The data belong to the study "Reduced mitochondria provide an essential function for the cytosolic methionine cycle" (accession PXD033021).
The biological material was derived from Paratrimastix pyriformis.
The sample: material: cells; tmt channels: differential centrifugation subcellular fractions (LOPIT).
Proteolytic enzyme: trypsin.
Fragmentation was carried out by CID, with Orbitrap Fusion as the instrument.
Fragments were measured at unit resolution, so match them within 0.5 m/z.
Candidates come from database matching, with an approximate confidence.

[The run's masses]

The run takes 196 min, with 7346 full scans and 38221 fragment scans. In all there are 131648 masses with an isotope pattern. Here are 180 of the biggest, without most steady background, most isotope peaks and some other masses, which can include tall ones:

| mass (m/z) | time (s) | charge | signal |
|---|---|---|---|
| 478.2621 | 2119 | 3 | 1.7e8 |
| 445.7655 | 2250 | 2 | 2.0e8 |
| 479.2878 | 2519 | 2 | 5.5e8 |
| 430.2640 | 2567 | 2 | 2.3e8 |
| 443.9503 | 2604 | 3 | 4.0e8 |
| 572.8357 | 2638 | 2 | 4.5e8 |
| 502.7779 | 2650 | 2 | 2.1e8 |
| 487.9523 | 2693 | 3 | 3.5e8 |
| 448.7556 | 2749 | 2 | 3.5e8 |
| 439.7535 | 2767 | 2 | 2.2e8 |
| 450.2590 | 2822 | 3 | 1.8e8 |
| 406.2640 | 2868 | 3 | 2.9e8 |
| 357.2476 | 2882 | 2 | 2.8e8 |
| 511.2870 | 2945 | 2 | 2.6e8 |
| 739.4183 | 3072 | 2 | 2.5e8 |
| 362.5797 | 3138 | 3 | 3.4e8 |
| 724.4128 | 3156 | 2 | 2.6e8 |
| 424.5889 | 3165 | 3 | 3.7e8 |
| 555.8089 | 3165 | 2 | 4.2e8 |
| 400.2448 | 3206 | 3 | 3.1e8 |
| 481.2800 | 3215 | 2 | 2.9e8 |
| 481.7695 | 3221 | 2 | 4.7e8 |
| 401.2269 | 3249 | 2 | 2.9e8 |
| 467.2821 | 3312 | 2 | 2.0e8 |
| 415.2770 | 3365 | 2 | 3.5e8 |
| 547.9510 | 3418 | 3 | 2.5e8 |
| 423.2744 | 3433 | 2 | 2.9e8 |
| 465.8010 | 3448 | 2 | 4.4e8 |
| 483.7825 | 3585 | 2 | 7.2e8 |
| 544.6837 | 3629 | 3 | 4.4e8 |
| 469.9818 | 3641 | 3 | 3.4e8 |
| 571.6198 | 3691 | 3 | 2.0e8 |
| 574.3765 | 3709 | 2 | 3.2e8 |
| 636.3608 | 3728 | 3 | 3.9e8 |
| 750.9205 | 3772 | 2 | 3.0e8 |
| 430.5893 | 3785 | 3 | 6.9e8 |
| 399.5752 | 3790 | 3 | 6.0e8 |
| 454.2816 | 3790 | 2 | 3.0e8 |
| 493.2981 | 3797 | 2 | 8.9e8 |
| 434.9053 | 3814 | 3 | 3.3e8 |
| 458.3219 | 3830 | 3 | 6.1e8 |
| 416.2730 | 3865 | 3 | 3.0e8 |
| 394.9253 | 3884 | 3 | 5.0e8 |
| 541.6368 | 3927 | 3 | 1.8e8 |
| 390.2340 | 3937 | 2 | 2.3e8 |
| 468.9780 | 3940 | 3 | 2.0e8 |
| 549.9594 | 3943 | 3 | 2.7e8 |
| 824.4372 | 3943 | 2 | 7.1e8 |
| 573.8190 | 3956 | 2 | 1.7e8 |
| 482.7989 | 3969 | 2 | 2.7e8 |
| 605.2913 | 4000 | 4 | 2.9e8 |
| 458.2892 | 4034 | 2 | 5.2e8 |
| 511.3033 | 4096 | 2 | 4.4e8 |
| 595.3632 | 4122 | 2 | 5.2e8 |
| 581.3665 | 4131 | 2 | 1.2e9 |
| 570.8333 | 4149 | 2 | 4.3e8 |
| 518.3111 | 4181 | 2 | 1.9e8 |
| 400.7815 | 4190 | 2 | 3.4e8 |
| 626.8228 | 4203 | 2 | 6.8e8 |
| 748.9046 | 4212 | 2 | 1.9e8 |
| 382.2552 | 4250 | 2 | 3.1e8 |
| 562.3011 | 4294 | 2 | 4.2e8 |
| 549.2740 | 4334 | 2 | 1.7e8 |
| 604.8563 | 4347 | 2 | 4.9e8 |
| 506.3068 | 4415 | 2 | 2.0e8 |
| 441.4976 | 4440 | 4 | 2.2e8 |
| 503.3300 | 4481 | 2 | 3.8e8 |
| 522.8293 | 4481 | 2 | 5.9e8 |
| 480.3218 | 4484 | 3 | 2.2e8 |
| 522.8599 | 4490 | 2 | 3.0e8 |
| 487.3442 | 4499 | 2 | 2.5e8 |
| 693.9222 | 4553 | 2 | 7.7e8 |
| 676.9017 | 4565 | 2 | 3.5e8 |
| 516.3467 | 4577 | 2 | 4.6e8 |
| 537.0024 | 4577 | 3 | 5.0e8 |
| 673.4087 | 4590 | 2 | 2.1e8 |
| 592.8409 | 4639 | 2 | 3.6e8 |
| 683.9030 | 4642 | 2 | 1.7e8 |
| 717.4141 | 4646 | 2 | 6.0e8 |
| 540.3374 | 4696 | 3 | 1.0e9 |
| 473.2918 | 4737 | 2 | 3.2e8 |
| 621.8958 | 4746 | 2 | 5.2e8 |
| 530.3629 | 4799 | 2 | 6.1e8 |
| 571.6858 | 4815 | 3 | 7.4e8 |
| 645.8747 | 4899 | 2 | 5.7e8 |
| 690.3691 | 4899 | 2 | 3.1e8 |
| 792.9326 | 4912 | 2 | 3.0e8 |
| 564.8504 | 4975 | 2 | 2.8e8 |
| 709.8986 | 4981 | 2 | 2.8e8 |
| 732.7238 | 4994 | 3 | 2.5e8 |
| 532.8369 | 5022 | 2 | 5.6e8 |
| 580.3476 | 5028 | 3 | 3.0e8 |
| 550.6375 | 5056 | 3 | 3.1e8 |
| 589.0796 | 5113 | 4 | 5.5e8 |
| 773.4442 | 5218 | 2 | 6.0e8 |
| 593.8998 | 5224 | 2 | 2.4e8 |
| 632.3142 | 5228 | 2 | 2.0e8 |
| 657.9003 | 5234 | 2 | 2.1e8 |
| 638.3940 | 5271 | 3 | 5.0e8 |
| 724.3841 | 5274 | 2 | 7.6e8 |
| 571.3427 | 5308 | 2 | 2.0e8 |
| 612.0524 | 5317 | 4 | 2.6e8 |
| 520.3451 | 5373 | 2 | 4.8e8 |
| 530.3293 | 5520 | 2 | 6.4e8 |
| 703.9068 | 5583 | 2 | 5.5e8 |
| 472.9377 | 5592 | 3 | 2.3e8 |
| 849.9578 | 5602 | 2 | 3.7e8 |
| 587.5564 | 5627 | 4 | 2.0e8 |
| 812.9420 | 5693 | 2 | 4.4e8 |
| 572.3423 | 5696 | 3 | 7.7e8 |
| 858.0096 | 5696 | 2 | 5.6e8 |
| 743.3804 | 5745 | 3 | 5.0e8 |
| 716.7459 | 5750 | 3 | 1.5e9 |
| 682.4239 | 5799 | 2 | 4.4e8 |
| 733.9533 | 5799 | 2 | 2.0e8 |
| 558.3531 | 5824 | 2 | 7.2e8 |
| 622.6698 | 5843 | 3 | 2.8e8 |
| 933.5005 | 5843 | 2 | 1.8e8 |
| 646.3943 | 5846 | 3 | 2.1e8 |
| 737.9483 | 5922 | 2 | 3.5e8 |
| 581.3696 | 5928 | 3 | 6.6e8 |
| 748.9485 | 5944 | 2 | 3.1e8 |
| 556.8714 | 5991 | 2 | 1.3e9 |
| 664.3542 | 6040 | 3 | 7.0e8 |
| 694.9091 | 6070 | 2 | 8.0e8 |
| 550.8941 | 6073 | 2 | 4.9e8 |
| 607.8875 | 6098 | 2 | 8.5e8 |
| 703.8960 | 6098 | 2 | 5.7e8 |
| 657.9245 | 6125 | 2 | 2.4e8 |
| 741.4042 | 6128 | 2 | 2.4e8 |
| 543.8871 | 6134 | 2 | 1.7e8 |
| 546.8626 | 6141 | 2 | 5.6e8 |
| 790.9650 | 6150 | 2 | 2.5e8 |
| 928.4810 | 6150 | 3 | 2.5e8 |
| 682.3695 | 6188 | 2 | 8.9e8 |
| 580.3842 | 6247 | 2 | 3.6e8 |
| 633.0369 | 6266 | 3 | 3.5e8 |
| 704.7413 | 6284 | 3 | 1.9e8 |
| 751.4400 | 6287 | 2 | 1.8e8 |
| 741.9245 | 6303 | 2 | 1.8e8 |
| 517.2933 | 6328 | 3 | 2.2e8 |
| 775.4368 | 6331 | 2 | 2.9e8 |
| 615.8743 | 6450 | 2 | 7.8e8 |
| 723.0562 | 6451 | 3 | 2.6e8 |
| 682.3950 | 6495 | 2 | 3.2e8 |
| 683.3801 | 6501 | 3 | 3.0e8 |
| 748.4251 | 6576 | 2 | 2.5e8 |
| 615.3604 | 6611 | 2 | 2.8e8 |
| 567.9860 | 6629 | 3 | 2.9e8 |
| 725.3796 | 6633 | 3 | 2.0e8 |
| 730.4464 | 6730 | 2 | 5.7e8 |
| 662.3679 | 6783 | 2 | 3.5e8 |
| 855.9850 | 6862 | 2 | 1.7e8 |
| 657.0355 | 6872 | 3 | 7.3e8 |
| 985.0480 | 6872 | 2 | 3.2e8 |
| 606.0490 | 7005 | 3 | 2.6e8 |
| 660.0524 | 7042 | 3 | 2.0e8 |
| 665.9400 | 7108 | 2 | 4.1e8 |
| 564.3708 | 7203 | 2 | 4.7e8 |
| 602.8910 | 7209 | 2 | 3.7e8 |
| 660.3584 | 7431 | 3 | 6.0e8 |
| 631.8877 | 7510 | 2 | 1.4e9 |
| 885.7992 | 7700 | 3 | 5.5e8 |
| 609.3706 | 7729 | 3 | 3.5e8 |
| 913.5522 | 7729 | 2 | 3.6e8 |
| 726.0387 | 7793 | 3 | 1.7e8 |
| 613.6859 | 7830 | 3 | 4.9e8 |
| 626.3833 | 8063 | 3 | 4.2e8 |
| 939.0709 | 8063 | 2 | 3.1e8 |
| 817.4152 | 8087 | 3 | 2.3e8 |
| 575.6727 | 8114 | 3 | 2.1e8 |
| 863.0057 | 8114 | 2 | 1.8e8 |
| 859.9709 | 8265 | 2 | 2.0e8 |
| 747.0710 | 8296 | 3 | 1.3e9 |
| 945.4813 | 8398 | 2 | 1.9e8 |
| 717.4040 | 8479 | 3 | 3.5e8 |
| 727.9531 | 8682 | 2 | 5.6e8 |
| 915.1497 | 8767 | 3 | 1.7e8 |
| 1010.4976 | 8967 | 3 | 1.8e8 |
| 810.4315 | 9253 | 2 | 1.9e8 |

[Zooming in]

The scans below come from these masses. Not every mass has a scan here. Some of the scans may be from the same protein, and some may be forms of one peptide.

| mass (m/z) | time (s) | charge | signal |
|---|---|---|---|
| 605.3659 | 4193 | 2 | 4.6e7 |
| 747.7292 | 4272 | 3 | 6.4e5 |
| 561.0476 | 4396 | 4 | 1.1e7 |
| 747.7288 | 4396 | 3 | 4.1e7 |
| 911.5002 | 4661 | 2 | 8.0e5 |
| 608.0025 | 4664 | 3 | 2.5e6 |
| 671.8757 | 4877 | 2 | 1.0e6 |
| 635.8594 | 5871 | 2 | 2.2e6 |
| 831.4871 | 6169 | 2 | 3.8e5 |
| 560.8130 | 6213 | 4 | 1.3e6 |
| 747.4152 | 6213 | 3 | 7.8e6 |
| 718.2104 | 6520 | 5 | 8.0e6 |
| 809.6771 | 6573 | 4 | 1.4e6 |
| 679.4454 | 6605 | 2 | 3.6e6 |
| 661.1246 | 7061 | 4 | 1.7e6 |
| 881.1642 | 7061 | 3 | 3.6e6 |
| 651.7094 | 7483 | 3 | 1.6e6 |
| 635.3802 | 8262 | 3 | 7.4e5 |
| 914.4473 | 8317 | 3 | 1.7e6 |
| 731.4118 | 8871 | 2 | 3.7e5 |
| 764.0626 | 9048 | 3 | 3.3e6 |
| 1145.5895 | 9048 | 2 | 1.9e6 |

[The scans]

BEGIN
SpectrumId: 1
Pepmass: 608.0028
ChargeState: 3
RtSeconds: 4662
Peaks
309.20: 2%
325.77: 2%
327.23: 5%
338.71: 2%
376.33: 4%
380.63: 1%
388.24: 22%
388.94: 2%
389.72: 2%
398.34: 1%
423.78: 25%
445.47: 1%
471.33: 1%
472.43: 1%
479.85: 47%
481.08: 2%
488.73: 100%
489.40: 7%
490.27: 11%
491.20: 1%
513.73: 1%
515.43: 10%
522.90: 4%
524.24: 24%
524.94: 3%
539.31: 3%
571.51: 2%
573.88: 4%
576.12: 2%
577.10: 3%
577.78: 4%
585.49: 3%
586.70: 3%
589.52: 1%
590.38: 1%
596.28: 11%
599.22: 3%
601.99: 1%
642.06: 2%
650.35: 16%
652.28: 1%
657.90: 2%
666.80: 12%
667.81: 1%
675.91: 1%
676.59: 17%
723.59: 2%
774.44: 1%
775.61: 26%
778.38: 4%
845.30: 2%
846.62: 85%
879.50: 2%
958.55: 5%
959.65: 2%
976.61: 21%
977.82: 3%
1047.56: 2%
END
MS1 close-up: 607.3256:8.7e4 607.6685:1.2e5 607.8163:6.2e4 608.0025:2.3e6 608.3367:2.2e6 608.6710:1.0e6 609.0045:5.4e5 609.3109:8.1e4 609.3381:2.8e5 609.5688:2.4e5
What each peak is: 488.73 [y6++]; 846.62 [b6]; 479.85 [y6-H2O++]; 775.61 [b5]; 423.78 [b6++]; 524.24 [y7++]; 388.24 [b5++]; 976.61 [y6]; 676.59 [b4]; 650.35 [y3]; 666.80 [b10++]; 490.27 [y2]; 515.43 [y7-H2O++]; 958.55 [y6-H2O]; 778.38 [y4]; 376.33 [y1]; 573.88 [y8++]; 522.90 [b8++]; 1047.56 [y7]; 959.65 [y6-H2O 13C]; 491.20 [y2 13C]
Call: [+229.1629]-SPYVVAPTQC[+57.0215]NK[+229.1629] (99%)

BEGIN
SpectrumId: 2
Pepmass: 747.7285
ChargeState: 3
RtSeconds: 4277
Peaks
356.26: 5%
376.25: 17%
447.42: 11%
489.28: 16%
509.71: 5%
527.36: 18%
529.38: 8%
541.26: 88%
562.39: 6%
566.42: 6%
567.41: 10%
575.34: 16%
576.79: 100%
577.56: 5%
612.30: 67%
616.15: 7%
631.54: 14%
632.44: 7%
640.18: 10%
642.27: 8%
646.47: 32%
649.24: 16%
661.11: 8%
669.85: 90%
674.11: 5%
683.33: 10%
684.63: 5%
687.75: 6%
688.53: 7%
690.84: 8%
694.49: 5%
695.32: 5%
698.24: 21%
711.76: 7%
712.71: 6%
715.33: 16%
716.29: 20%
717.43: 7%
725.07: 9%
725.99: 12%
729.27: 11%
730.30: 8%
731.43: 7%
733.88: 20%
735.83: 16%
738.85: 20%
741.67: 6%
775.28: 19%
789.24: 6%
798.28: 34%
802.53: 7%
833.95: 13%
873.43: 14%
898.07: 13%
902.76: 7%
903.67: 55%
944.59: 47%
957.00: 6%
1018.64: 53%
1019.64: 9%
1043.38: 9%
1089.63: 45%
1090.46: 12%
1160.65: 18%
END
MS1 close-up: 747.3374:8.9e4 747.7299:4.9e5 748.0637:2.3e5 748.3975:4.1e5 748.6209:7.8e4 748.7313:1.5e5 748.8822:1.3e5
What each peak is: 576.79 [b9++]; 669.85 [b11++]; 541.26 [b8++]; 612.30 [b10++]; 903.67 [y7]; 1018.64 [y8]; 944.59 [b7]; 1089.63 [y9]; 798.28 [b14++]; 646.47 [y4]; 698.24 [b12++]; 733.88 [b13++]; 775.28 [y5]; 1160.65 [y10]; 376.25 [y1]; 575.34 [y3]; 649.24 [y11++]; 873.43 [b6]; 833.95 [b15++]; 898.07 [b16++]; 1090.46 [y9 13C]; 447.42 [y2]; 725.07 [b13-H2O++]; 1019.64 [y8 13C]; 642.27 [b4]; 661.11 [b11-H2O++]; 529.38 [b3]; 802.53 [b5]; 957.00 [y17++]
Call: [+229.1629]-VAELC[+57.0215]AAHAADGAEAQAK[+229.1629] (99%)

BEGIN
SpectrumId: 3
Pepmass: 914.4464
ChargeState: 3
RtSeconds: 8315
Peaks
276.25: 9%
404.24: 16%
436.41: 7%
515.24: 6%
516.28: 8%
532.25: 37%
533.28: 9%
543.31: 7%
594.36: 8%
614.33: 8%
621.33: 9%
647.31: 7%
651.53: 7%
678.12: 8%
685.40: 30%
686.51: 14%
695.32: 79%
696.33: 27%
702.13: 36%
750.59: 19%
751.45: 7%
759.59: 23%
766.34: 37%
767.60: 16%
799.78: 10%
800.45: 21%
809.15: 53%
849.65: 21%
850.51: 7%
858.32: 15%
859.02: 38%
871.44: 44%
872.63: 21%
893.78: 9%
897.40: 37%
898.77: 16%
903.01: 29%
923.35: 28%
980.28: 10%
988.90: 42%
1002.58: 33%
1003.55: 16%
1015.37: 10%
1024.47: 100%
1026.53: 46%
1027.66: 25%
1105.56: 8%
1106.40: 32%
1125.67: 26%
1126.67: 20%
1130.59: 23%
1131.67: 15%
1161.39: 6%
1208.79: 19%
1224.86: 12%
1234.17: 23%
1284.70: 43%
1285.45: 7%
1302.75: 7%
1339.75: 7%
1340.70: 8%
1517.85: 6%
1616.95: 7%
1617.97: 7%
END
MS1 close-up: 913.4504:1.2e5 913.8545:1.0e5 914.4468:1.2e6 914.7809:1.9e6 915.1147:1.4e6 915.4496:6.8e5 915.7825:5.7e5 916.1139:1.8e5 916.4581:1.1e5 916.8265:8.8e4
What each peak is: 1024.47 [b17++]; 695.32 [y5]; 809.15 [b13++]; 1026.53 [y8]; 871.44 [b6]; 988.90 [b16++]; 532.25 [y4]; 766.34 [y6]; 897.40 [y7]; 702.13 [b11++]; 1002.58 [b7]; 685.40 [b5]; 923.35 [b15++]; 696.33 [y5 13C]; 1125.67 [y9]; 1027.66 [y8 13C]; 759.59 [b12++]; 1130.59 [b8]; 849.65 [b14-H2O++]; 872.63 [b6 13C]; 1126.67 [y9 13C]; 750.59 [b12-H2O++]; 404.24 [y3]; 1003.55 [b7 13C]; 1131.67 [b8 13C]; 858.32 [b14++]; 686.51 [b5 13C]; 1224.86 [b20-H2O++]; 799.78 [b13-H2O++]; 533.28 [y4 13C]; 276.25 [y2]; 614.33 [b4]; 1105.56 [b18++]; 594.36 [b9++]; 1616.95 [b13]; 1617.97 [b13 13C]; 543.31 [b3]; 436.41 [b6++]; 651.53 [b10++]; 1339.75 [y11]; 1517.85 [b12]
Call: [+229.1629]-LAEAAWMQGNTDVVEMAYQQTR (99%)

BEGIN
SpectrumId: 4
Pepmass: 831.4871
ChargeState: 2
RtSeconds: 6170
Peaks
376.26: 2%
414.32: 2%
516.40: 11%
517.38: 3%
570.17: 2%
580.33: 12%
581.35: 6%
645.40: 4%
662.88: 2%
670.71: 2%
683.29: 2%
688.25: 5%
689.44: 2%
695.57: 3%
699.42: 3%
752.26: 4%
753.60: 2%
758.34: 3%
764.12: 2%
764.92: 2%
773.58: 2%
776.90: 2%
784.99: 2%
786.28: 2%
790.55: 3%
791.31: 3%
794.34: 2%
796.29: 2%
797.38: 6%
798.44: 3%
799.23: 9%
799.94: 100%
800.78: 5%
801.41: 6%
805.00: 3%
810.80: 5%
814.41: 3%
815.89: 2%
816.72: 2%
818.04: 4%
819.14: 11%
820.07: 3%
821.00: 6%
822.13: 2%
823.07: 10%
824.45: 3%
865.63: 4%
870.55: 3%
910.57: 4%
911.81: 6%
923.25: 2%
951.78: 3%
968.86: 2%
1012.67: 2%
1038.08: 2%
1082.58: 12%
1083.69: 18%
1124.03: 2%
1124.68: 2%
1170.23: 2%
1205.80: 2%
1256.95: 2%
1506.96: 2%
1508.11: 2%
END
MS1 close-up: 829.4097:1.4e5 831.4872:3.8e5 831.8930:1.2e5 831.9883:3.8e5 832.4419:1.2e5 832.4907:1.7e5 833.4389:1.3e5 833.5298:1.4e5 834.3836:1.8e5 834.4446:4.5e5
What each peak is: 580.33 [y3]; 1082.58 [b8]; 797.38 [b5]; 581.35 [y3 13C]; 910.57 [b6]; 752.26 [y5]; 798.44 [b5 13C]; 414.32 [a2]; 376.26 [y1]
Call: [+229.1629]-LVQQVLGN[+0.9840]GM[+15.9949]K[+229.1629] (70%)

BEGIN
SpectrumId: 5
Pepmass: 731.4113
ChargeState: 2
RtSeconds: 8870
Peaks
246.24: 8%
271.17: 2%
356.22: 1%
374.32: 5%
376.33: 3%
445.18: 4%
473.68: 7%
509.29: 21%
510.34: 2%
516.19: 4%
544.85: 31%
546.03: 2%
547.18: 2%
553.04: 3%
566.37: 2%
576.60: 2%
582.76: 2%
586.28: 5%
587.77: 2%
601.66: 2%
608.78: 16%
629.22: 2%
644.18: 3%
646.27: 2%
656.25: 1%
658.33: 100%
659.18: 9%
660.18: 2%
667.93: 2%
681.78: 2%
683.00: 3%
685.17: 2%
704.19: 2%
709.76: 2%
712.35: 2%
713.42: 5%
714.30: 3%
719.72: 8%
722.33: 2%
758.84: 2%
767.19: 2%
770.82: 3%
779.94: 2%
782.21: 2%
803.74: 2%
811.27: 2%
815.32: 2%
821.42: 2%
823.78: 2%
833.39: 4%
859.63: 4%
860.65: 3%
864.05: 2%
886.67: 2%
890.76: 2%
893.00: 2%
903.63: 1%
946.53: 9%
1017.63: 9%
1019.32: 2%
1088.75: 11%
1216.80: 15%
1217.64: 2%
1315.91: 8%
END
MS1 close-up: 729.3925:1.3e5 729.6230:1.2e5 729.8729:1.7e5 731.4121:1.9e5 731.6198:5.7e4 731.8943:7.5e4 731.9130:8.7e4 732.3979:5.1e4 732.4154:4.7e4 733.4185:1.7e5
What each peak is: 1216.80 [b9]; 1088.75 [b8]; 1017.63 [b7]; 946.53 [b6]; 246.24 [y2]; 1315.91 [b10]; 374.32 [y3]; 445.18 [y4]; 833.39 [b5]; 516.19 [y5]; 1217.64 [b9 13C]
Call: [+229.1629]-VFVEELAAQVQ (99%)

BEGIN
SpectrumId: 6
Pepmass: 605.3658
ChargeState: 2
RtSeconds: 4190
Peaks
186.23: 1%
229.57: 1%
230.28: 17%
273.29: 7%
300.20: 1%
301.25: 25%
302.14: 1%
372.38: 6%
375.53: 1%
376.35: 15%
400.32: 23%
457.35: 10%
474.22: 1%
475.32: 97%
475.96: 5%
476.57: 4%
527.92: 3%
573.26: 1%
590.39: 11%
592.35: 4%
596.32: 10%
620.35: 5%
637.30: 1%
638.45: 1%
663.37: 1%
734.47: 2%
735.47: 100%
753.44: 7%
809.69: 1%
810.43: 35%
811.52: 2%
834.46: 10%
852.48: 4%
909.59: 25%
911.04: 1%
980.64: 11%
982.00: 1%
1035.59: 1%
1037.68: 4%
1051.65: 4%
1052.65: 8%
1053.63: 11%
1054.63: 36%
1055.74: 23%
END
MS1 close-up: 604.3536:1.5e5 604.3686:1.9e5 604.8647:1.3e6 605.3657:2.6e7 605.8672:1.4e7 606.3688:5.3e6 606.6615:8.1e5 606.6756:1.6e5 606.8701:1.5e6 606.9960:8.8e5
What each peak is: 735.47 [b5]; 475.32 [y2]; 810.43 [y5]; 301.25 [b1]; 909.59 [y6]; 400.32 [b2]; 376.35 [y1]; 590.39 [y3]; 596.32 [parent-H2O++]; 457.35 [b3]; 834.46 [b6]; 273.29 [a1]; 753.44 [y4]; 372.38 [a2]; 620.35 [b4]; 592.35 [a4]; 811.52 [y5 13C]
Call: [+229.1629]-AVGYDVK[+229.1629] (99%)

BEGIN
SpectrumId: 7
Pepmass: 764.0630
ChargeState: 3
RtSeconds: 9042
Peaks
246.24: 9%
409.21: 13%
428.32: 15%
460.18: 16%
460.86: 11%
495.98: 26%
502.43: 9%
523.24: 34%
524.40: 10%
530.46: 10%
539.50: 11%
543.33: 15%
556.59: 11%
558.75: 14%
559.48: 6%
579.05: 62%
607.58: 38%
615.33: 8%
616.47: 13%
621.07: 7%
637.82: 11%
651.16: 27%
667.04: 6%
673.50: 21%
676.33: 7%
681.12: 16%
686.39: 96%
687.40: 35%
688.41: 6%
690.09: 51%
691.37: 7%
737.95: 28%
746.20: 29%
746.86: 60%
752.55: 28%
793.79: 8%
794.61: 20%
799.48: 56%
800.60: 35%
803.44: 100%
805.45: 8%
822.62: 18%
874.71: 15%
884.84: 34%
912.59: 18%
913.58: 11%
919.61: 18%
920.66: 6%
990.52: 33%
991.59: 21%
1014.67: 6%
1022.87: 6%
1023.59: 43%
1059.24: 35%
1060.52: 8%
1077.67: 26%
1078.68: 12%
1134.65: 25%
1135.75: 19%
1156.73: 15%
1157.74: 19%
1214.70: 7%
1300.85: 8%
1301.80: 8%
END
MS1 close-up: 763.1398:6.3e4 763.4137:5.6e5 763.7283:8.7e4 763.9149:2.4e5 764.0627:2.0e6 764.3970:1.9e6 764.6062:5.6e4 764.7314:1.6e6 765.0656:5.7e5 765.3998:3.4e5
What each peak is: 686.39 [y5]; 579.05 [y9++]; 746.86 [b12++]; 799.48 [y6]; 690.09 [b11++]; 607.58 [y10++]; 800.60 [y6 13C]; 687.40 [y5 13C]; 523.24 [y4]; 884.84 [b14++]; 990.52 [b7]; 651.16 [y11++]; 495.98 [b7++]; 1077.67 [b8]; 1134.65 [b9]; 991.59 [b7 13C]; 1135.75 [b9 13C]; 919.61 [b6]; 912.59 [y7]; 681.12 [b11-H2O++]; 1156.73 [y9]; 874.71 [y15++]; 428.32 [b2]; 543.33 [b3]; 616.47 [b10++]; 409.21 [y3]; 1078.68 [b8 13C]; 539.50 [b8++]; 913.58 [y7 13C]; 524.40 [y4 13C]; 246.24 [y2]; 1300.85 [y11]; 1060.52 [b8-NH3]; 1301.80 [y11 13C]; 1214.70 [b10-NH3]; 920.66 [b6 13C]; 1022.87 [b16++]
Call: [+229.1629]-VVDFNDASGPFLLYNYAR (99%)

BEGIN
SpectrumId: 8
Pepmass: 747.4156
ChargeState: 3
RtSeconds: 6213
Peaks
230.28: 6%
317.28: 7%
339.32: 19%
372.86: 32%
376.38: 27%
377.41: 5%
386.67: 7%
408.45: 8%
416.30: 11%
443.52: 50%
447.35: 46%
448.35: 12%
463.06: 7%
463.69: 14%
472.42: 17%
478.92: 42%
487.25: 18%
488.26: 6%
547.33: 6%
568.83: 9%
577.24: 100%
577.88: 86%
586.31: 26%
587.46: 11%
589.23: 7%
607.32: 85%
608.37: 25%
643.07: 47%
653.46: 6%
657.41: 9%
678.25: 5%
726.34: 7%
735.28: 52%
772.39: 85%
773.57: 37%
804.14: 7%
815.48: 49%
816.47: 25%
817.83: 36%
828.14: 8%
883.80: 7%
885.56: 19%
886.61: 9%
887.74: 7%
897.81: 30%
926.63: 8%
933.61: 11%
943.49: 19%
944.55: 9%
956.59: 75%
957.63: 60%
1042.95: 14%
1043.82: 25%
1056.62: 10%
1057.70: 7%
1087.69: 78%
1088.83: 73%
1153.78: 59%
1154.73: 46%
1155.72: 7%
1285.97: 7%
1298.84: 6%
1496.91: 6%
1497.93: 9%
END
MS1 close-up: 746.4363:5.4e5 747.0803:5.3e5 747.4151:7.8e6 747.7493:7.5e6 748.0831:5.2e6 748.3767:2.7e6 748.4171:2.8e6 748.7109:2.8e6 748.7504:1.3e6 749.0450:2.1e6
What each peak is: 577.24 [y8++]; 607.32 [y3]; 772.39 [b6]; 1087.69 [b9]; 956.59 [b8]; 1153.78 [y8]; 735.28 [y11++]; 443.52 [b7++]; 815.48 [y5]; 643.07 [y9++]; 447.35 [y2]; 1154.73 [y8 13C]; 478.92 [b8++]; 773.57 [b6 13C]; 817.83 [b14++]; 372.86 [y4++]; 897.81 [b15++]; 376.38 [y1]; 586.31 [b4]; 608.37 [y3 13C]; 816.47 [y5 13C]; 885.56 [b7]; 943.49 [y6]; 487.25 [b3]; 472.42 [y6++]; 448.35 [y2 13C]; 587.46 [b4 13C]; 416.30 [b2]; 1056.62 [y7]; 657.41 [b5]; 944.55 [y6 13C]; 886.61 [b7 13C]; 408.45 [y5++]; 828.14 [y13++]; 926.63 [y6-NH3]; 317.28 [b1]; 1057.70 [y7 13C]; 589.23 [y3-H2O]; 488.26 [b3 13C]; 1496.91 [b13]; 377.41 [y1 13C]; 678.25 [y10++]
Call: [+229.1629]-SVAVADLAMPLQAHC[+57.0215]AK[+229.1629] (99%)

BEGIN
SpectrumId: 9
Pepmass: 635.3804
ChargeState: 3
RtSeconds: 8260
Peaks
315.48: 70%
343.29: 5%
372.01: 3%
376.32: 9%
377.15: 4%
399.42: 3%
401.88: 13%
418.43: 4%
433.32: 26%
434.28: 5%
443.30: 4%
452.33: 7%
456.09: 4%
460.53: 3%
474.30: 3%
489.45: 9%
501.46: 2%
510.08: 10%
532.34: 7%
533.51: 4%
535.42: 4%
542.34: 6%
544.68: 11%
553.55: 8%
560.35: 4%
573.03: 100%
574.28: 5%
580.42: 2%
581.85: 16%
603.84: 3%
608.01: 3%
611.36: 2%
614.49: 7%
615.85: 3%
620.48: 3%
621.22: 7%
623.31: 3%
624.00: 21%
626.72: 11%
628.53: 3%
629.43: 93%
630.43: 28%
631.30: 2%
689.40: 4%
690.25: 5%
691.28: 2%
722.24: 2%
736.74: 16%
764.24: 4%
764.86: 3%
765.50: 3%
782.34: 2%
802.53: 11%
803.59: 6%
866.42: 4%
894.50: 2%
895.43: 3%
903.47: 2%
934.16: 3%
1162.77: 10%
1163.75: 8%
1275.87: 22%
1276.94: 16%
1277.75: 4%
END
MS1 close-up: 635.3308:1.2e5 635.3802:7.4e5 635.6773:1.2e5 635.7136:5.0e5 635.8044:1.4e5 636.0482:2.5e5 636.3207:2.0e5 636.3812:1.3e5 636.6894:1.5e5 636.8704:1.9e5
What each peak is: 573.03 [b9-H2O++]; 629.43 [y4]; 315.48 [y4++]; 630.43 [y4 13C]; 433.32 [y2]; 1275.87 [b10]; 581.85 [b9++]; 736.74 [b12++]; 1276.94 [b10 13C]; 401.88 [b5++]; 802.53 [b5]; 510.08 [b7++]; 1162.77 [b9]; 376.32 [y1]; 1163.75 [b9 13C]; 532.34 [y3]; 803.59 [b5 13C]; 542.34 [b3]; 434.28 [y2 13C]; 343.29 [b1]; 689.40 [b4]
Call: [+229.1629]-LAQFITDSGLPVGK[+229.1629] (99%)

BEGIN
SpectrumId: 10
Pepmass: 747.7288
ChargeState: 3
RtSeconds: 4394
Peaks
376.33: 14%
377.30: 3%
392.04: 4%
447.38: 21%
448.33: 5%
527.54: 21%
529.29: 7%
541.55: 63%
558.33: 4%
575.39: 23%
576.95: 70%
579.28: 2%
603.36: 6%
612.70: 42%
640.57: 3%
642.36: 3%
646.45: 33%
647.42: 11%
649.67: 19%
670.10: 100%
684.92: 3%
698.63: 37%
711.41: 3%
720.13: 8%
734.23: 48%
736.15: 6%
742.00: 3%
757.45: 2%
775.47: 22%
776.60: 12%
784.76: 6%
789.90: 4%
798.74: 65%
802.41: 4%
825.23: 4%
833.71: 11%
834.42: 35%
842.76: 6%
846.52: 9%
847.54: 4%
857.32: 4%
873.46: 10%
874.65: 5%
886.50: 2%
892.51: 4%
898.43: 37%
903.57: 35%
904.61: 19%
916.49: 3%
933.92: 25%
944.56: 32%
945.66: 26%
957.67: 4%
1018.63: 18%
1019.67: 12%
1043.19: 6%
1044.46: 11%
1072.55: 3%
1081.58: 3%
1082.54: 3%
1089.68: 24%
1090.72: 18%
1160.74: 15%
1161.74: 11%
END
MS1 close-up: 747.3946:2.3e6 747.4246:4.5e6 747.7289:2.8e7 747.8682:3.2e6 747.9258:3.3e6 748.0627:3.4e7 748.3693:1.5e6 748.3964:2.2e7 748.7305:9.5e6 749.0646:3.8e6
Same precursor as scan 2, but 2 min later. Shared peaks include that scan's y3, y4, y5, y7, y8, y9, y10 and y11++.
What each peak is: 670.10 [b11++]; 576.95 [b9++]; 798.74 [b14++]; 541.55 [b8++]; 734.23 [b13++]; 612.70 [b10++]; 698.63 [b12++]; 898.43 [b16++]; 903.57 [y7]; 646.45 [y4]; 944.56 [b7]; 933.92 [b17++]; 1089.68 [y9]; 575.39 [y3]; 775.47 [y5]; 447.38 [y2]; 649.67 [y11++]; 904.61 [y7 13C]; 1018.63 [y8]; 1090.72 [y9 13C]; 1160.74 [y10]; 376.33 [y1]; 1019.67 [y8 13C]; 776.60 [y5 13C]; 647.42 [y4 13C]; 1161.74 [y10 13C]; 873.46 [b6]; 846.52 [y6]; 529.29 [b3]; 603.36 [b10-H2O++]; 448.33 [y2 13C]; 874.65 [b6 13C]; 847.54 [y6 13C]; 802.41 [b5]; 684.92 [y12++]; 1072.55 [y9-NH3]; 642.36 [b4]; 1081.58 [b8]; 377.30 [y1 13C]; 886.50 [y7-NH3]; 757.45 [y5-H2O]
Call: [+229.1629]-VAELC[+57.0215]AAHAADGAEAQAK[+229.1629] (99%)

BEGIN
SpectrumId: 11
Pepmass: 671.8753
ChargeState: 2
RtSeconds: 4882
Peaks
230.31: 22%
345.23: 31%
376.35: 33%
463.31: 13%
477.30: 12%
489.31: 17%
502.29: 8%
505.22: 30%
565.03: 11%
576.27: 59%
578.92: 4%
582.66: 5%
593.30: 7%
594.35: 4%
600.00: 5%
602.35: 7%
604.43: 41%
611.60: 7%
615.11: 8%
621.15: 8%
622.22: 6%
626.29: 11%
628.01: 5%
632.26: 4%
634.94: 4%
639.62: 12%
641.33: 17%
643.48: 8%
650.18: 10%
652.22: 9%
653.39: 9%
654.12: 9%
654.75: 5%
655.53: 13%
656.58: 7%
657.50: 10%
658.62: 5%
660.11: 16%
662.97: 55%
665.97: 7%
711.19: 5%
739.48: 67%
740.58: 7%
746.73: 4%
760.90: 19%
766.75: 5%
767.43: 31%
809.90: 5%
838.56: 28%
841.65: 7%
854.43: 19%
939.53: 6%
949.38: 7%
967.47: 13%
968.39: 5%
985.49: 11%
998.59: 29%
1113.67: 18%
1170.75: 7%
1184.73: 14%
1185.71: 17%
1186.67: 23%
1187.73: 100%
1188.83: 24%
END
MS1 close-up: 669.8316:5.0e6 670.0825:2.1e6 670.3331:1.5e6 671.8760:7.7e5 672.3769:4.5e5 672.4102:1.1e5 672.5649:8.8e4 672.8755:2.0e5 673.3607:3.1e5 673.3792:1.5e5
What each peak is: 739.48 [y4]; 576.27 [a3]; 662.97 [parent-H2O++]; 604.43 [b3]; 376.35 [y1]; 345.23 [b1]; 767.43 [b4]; 505.22 [b2]; 998.59 [y6]; 838.56 [y5]; 854.43 [b5]; 489.31 [y2]; 967.47 [b6]; 477.30 [a2]; 740.58 [y4 13C]; 939.53 [a6]; 968.39 [b6 13C]
Call: [+229.1629]-DC[+57.0215]VYSLK[+229.1629] (99%)

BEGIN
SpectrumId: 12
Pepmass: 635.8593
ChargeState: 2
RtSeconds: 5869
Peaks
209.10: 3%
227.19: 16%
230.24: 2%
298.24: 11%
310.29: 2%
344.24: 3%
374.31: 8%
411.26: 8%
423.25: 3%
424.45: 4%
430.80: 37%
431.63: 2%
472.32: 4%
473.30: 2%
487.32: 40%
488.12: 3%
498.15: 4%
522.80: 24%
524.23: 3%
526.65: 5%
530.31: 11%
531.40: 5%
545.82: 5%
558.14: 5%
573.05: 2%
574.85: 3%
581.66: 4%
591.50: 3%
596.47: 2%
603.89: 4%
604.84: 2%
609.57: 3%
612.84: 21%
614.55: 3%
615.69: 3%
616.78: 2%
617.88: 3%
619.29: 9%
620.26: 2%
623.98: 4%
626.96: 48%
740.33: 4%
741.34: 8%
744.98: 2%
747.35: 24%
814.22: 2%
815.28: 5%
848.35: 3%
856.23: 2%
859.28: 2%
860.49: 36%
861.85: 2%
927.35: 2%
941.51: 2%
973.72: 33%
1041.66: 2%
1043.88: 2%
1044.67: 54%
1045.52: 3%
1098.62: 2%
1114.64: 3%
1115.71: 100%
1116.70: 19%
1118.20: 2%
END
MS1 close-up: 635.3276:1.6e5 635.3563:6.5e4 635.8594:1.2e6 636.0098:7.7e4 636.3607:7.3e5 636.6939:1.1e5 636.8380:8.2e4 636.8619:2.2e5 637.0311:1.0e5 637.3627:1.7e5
What each peak is: 1115.71 [b9]; 1044.67 [b8]; 626.96 [parent-H2O++]; 860.49 [b6]; 973.72 [b7]; 747.35 [b5]; 1116.70 [b9 13C]; 227.19 [y2]; 298.24 [y3]; 619.29 [b4]; 411.26 [y4]; 472.32 [b3]; 209.10 [y2-H2O]; 1045.52 [b8 13C]; 344.24 [b1]; 620.26 [b4 13C]
Call: [+229.1629]-NAGFQLLAAH (99%)

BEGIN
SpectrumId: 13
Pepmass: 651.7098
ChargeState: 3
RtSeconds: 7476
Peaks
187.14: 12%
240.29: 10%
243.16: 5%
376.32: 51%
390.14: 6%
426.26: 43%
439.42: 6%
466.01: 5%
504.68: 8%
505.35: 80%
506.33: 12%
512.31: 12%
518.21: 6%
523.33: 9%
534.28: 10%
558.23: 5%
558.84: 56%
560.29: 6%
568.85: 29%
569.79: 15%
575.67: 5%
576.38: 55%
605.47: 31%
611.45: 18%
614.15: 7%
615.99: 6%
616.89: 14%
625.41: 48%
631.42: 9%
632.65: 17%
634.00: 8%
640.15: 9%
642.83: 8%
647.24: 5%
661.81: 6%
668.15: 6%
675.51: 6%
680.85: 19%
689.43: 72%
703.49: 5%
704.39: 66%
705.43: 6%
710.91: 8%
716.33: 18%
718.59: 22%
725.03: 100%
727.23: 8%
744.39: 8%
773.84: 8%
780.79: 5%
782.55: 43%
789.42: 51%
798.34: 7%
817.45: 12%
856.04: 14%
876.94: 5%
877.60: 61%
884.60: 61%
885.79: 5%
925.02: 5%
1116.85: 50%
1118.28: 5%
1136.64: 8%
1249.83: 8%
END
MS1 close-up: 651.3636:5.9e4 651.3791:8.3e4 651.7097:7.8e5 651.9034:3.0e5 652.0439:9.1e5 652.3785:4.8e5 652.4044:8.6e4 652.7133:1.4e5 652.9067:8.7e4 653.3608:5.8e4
What each peak is: 725.03 [b15++]; 505.35 [y2]; 689.43 [b14++]; 704.39 [y5]; 884.60 [y15++]; 576.38 [y3]; 376.32 [y1]; 789.42 [b16++]; 625.41 [b12++]; 782.55 [y13++]; 605.47 [y10++]; 568.85 [b11++]; 718.59 [y12++]; 680.85 [b14-NH3++ or b14-H2O++]; 856.04 [y14++]; 817.45 [y6]; 512.31 [b10++]; 506.33 [y2 13C]; 534.28 [y8++]; 631.42 [b6]; 1249.83 [b12]; 744.39 [b7]; 1136.64 [b11]; 661.81 [y11++]; 518.21 [b5]; 390.14 [b4]; 705.43 [y5 13C]; 243.16 [b3]; 466.01 [y7++]
Call: NAGFQLLAAHILGAAEK[+229.1629] (99%)

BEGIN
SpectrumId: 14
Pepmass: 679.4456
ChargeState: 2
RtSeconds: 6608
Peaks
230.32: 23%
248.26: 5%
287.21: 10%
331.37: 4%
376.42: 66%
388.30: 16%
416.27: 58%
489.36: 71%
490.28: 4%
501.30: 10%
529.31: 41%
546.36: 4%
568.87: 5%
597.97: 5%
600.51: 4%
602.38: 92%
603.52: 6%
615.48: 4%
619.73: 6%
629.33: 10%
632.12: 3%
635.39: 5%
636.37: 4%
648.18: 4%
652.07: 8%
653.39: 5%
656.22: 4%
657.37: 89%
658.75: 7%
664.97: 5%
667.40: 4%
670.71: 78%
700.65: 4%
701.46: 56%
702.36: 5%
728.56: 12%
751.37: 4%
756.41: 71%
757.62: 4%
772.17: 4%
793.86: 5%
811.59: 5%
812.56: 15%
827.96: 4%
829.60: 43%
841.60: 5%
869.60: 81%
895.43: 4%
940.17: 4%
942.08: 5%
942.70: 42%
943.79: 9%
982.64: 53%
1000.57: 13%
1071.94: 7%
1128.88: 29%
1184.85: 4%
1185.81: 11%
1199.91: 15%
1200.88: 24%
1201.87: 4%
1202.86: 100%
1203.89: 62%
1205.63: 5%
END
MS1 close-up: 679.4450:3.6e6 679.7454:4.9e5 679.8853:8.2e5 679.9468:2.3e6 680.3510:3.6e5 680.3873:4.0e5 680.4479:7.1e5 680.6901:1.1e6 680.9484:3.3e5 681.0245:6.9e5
What each peak is: 602.38 [y3]; 657.37 [b4]; 869.60 [b6]; 670.71 [parent-H2O++]; 756.41 [b5]; 489.36 [y2]; 376.42 [y1]; 416.27 [b2]; 701.46 [y4]; 982.64 [b7]; 829.60 [y5]; 942.70 [y6]; 529.31 [b3]; 388.30 [a2]; 812.56 [y5-NH3]; 501.30 [a3]; 287.21 [b1]; 629.33 [a4]; 943.79 [y6 13C]; 603.52 [y3 13C]; 811.59 [y5-H2O]; 702.36 [y4 13C]; 841.60 [a6]; 490.28 [y2 13C]
Call: [+229.1629]-GELQVLLK[+229.1629] (99%)

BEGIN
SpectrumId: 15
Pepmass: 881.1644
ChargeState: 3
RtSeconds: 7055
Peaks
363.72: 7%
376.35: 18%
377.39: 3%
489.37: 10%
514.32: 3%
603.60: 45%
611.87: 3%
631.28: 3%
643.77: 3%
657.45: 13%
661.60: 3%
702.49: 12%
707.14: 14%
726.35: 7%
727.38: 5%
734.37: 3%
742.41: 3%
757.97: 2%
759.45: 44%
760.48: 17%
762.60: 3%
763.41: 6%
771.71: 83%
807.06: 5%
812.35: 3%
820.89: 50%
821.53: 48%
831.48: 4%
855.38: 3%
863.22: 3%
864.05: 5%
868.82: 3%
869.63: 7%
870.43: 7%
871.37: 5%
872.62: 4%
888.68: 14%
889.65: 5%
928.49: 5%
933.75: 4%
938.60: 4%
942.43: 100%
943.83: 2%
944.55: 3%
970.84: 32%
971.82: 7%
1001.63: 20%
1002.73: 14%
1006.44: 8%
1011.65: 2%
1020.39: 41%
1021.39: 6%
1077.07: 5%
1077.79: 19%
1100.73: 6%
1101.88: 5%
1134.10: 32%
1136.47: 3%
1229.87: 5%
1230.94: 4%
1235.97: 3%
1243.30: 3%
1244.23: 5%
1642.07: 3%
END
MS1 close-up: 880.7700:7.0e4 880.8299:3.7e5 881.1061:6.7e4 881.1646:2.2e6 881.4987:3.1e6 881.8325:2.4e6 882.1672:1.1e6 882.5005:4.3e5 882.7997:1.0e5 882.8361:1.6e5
What each peak is: 942.43 [b14++]; 771.71 [b11++]; 820.89 [b12++]; 603.60 [y3]; 759.45 [y5]; 1020.39 [b16++]; 1134.10 [b18++]; 970.84 [b15++]; 1001.63 [y7]; 376.35 [y1]; 760.48 [y5 13C]; 1002.73 [y7 13C]; 888.68 [y6]; 707.14 [b10++]; 657.45 [b9++]; 702.49 [y4]; 489.37 [y2]; 363.72 [b4++]; 726.35 [b4]; 1100.73 [y8]; 1101.88 [y8 13C]; 1077.07 [b17++]; 1229.87 [y9]; 889.65 [y6 13C]; 1230.94 [y9 13C]; 938.60 [b6]; 742.41 [y5-NH3]; 377.39 [y1 13C]; 514.32 [b2]
Call: [+229.1629]-RQPDLVNTC[+57.0215]VEVLEGVNIK[+229.1629] (99%)

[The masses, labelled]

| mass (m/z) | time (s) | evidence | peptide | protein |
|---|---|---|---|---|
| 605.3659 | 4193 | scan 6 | [+229.1629]-AVGYDVK[+229.1629] | arginine--tRNA ligase (A0ABQ8UKX4) |
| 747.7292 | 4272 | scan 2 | [+229.1629]-VAELC[+57.0215]AAHAADGAEAQAK[+229.1629] | arginine--tRNA ligase (A0ABQ8UKX4) |
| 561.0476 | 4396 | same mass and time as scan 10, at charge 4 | [+229.1629]-VAELC[+57.0215]AAHAADGAEAQAK[+229.1629] | arginine--tRNA ligase (A0ABQ8UKX4) |
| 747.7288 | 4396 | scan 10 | [+229.1629]-VAELC[+57.0215]AAHAADGAEAQAK[+229.1629] | arginine--tRNA ligase (A0ABQ8UKX4) |
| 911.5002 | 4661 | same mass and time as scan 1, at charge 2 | [+229.1629]-SPYVVAPTQC[+57.0215]NK[+229.1629] | arginine--tRNA ligase (A0ABQ8UKX4) |
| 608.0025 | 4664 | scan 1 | [+229.1629]-SPYVVAPTQC[+57.0215]NK[+229.1629] | arginine--tRNA ligase (A0ABQ8UKX4) |
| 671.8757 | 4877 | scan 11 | [+229.1629]-DC[+57.0215]VYSLK[+229.1629] | arginine--tRNA ligase (A0ABQ8UKX4) |
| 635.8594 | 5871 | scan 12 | [+229.1629]-NAGFQLLAAH | arginine--tRNA ligase (A0ABQ8UKX4) |
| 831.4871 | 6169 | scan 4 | [+229.1629]-LVQQVLGN[+0.9840]GM[+15.9949]K[+229.1629] (uncertain) | arginine--tRNA ligase (A0ABQ8UKX4), if the peptide is right |
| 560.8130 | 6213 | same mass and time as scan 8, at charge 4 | [+229.1629]-SVAVADLAMPLQAHC[+57.0215]AK[+229.1629] | arginine--tRNA ligase (A0ABQ8UKX4) |
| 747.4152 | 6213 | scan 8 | [+229.1629]-SVAVADLAMPLQAHC[+57.0215]AK[+229.1629] | arginine--tRNA ligase (A0ABQ8UKX4) |
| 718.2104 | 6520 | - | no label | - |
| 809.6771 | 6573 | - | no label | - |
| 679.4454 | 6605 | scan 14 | [+229.1629]-GELQVLLK[+229.1629] | arginine--tRNA ligase (A0ABQ8UKX4) |
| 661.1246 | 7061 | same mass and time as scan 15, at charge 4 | [+229.1629]-RQPDLVNTC[+57.0215]VEVLEGVNIK[+229.1629] | arginine--tRNA ligase (A0ABQ8UKX4) |
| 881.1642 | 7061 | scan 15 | [+229.1629]-RQPDLVNTC[+57.0215]VEVLEGVNIK[+229.1629] | arginine--tRNA ligase (A0ABQ8UKX4) |
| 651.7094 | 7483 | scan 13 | NAGFQLLAAHILGAAEK[+229.1629] | arginine--tRNA ligase (A0ABQ8UKX4) |
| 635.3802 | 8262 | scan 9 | [+229.1629]-LAQFITDSGLPVGK[+229.1629] | arginine--tRNA ligase (A0ABQ8UKX4) |
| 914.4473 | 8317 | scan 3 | [+229.1629]-LAEAAWMQGNTDVVEMAYQQTR | Coatomer subunit alpha (CopA) (A0ABQ8UL54) |
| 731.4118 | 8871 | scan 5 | [+229.1629]-VFVEELAAQVQ | arginine--tRNA ligase (A0ABQ8UKX4) |
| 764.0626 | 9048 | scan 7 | [+229.1629]-VVDFNDASGPFLLYNYAR | arginine--tRNA ligase (A0ABQ8UKX4) |
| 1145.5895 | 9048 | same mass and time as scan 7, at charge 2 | [+229.1629]-VVDFNDASGPFLLYNYAR | arginine--tRNA ligase (A0ABQ8UKX4) |

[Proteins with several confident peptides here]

- Scans 1, 2, 5, 6, 7, 8, 9, 10, 11, 12, 13, 14 and 15: 12 peptides of arginine--tRNA ligase (PAPYR_3916, A0ABQ8UKX4). These scans cover residues 37-53, 60-70, 98-114, 159-165, 212-219, 236-253, 267-285, 353-364, 375-388, 413-419 and 577-594 of its 729 residues. Scan 4 may belong here too.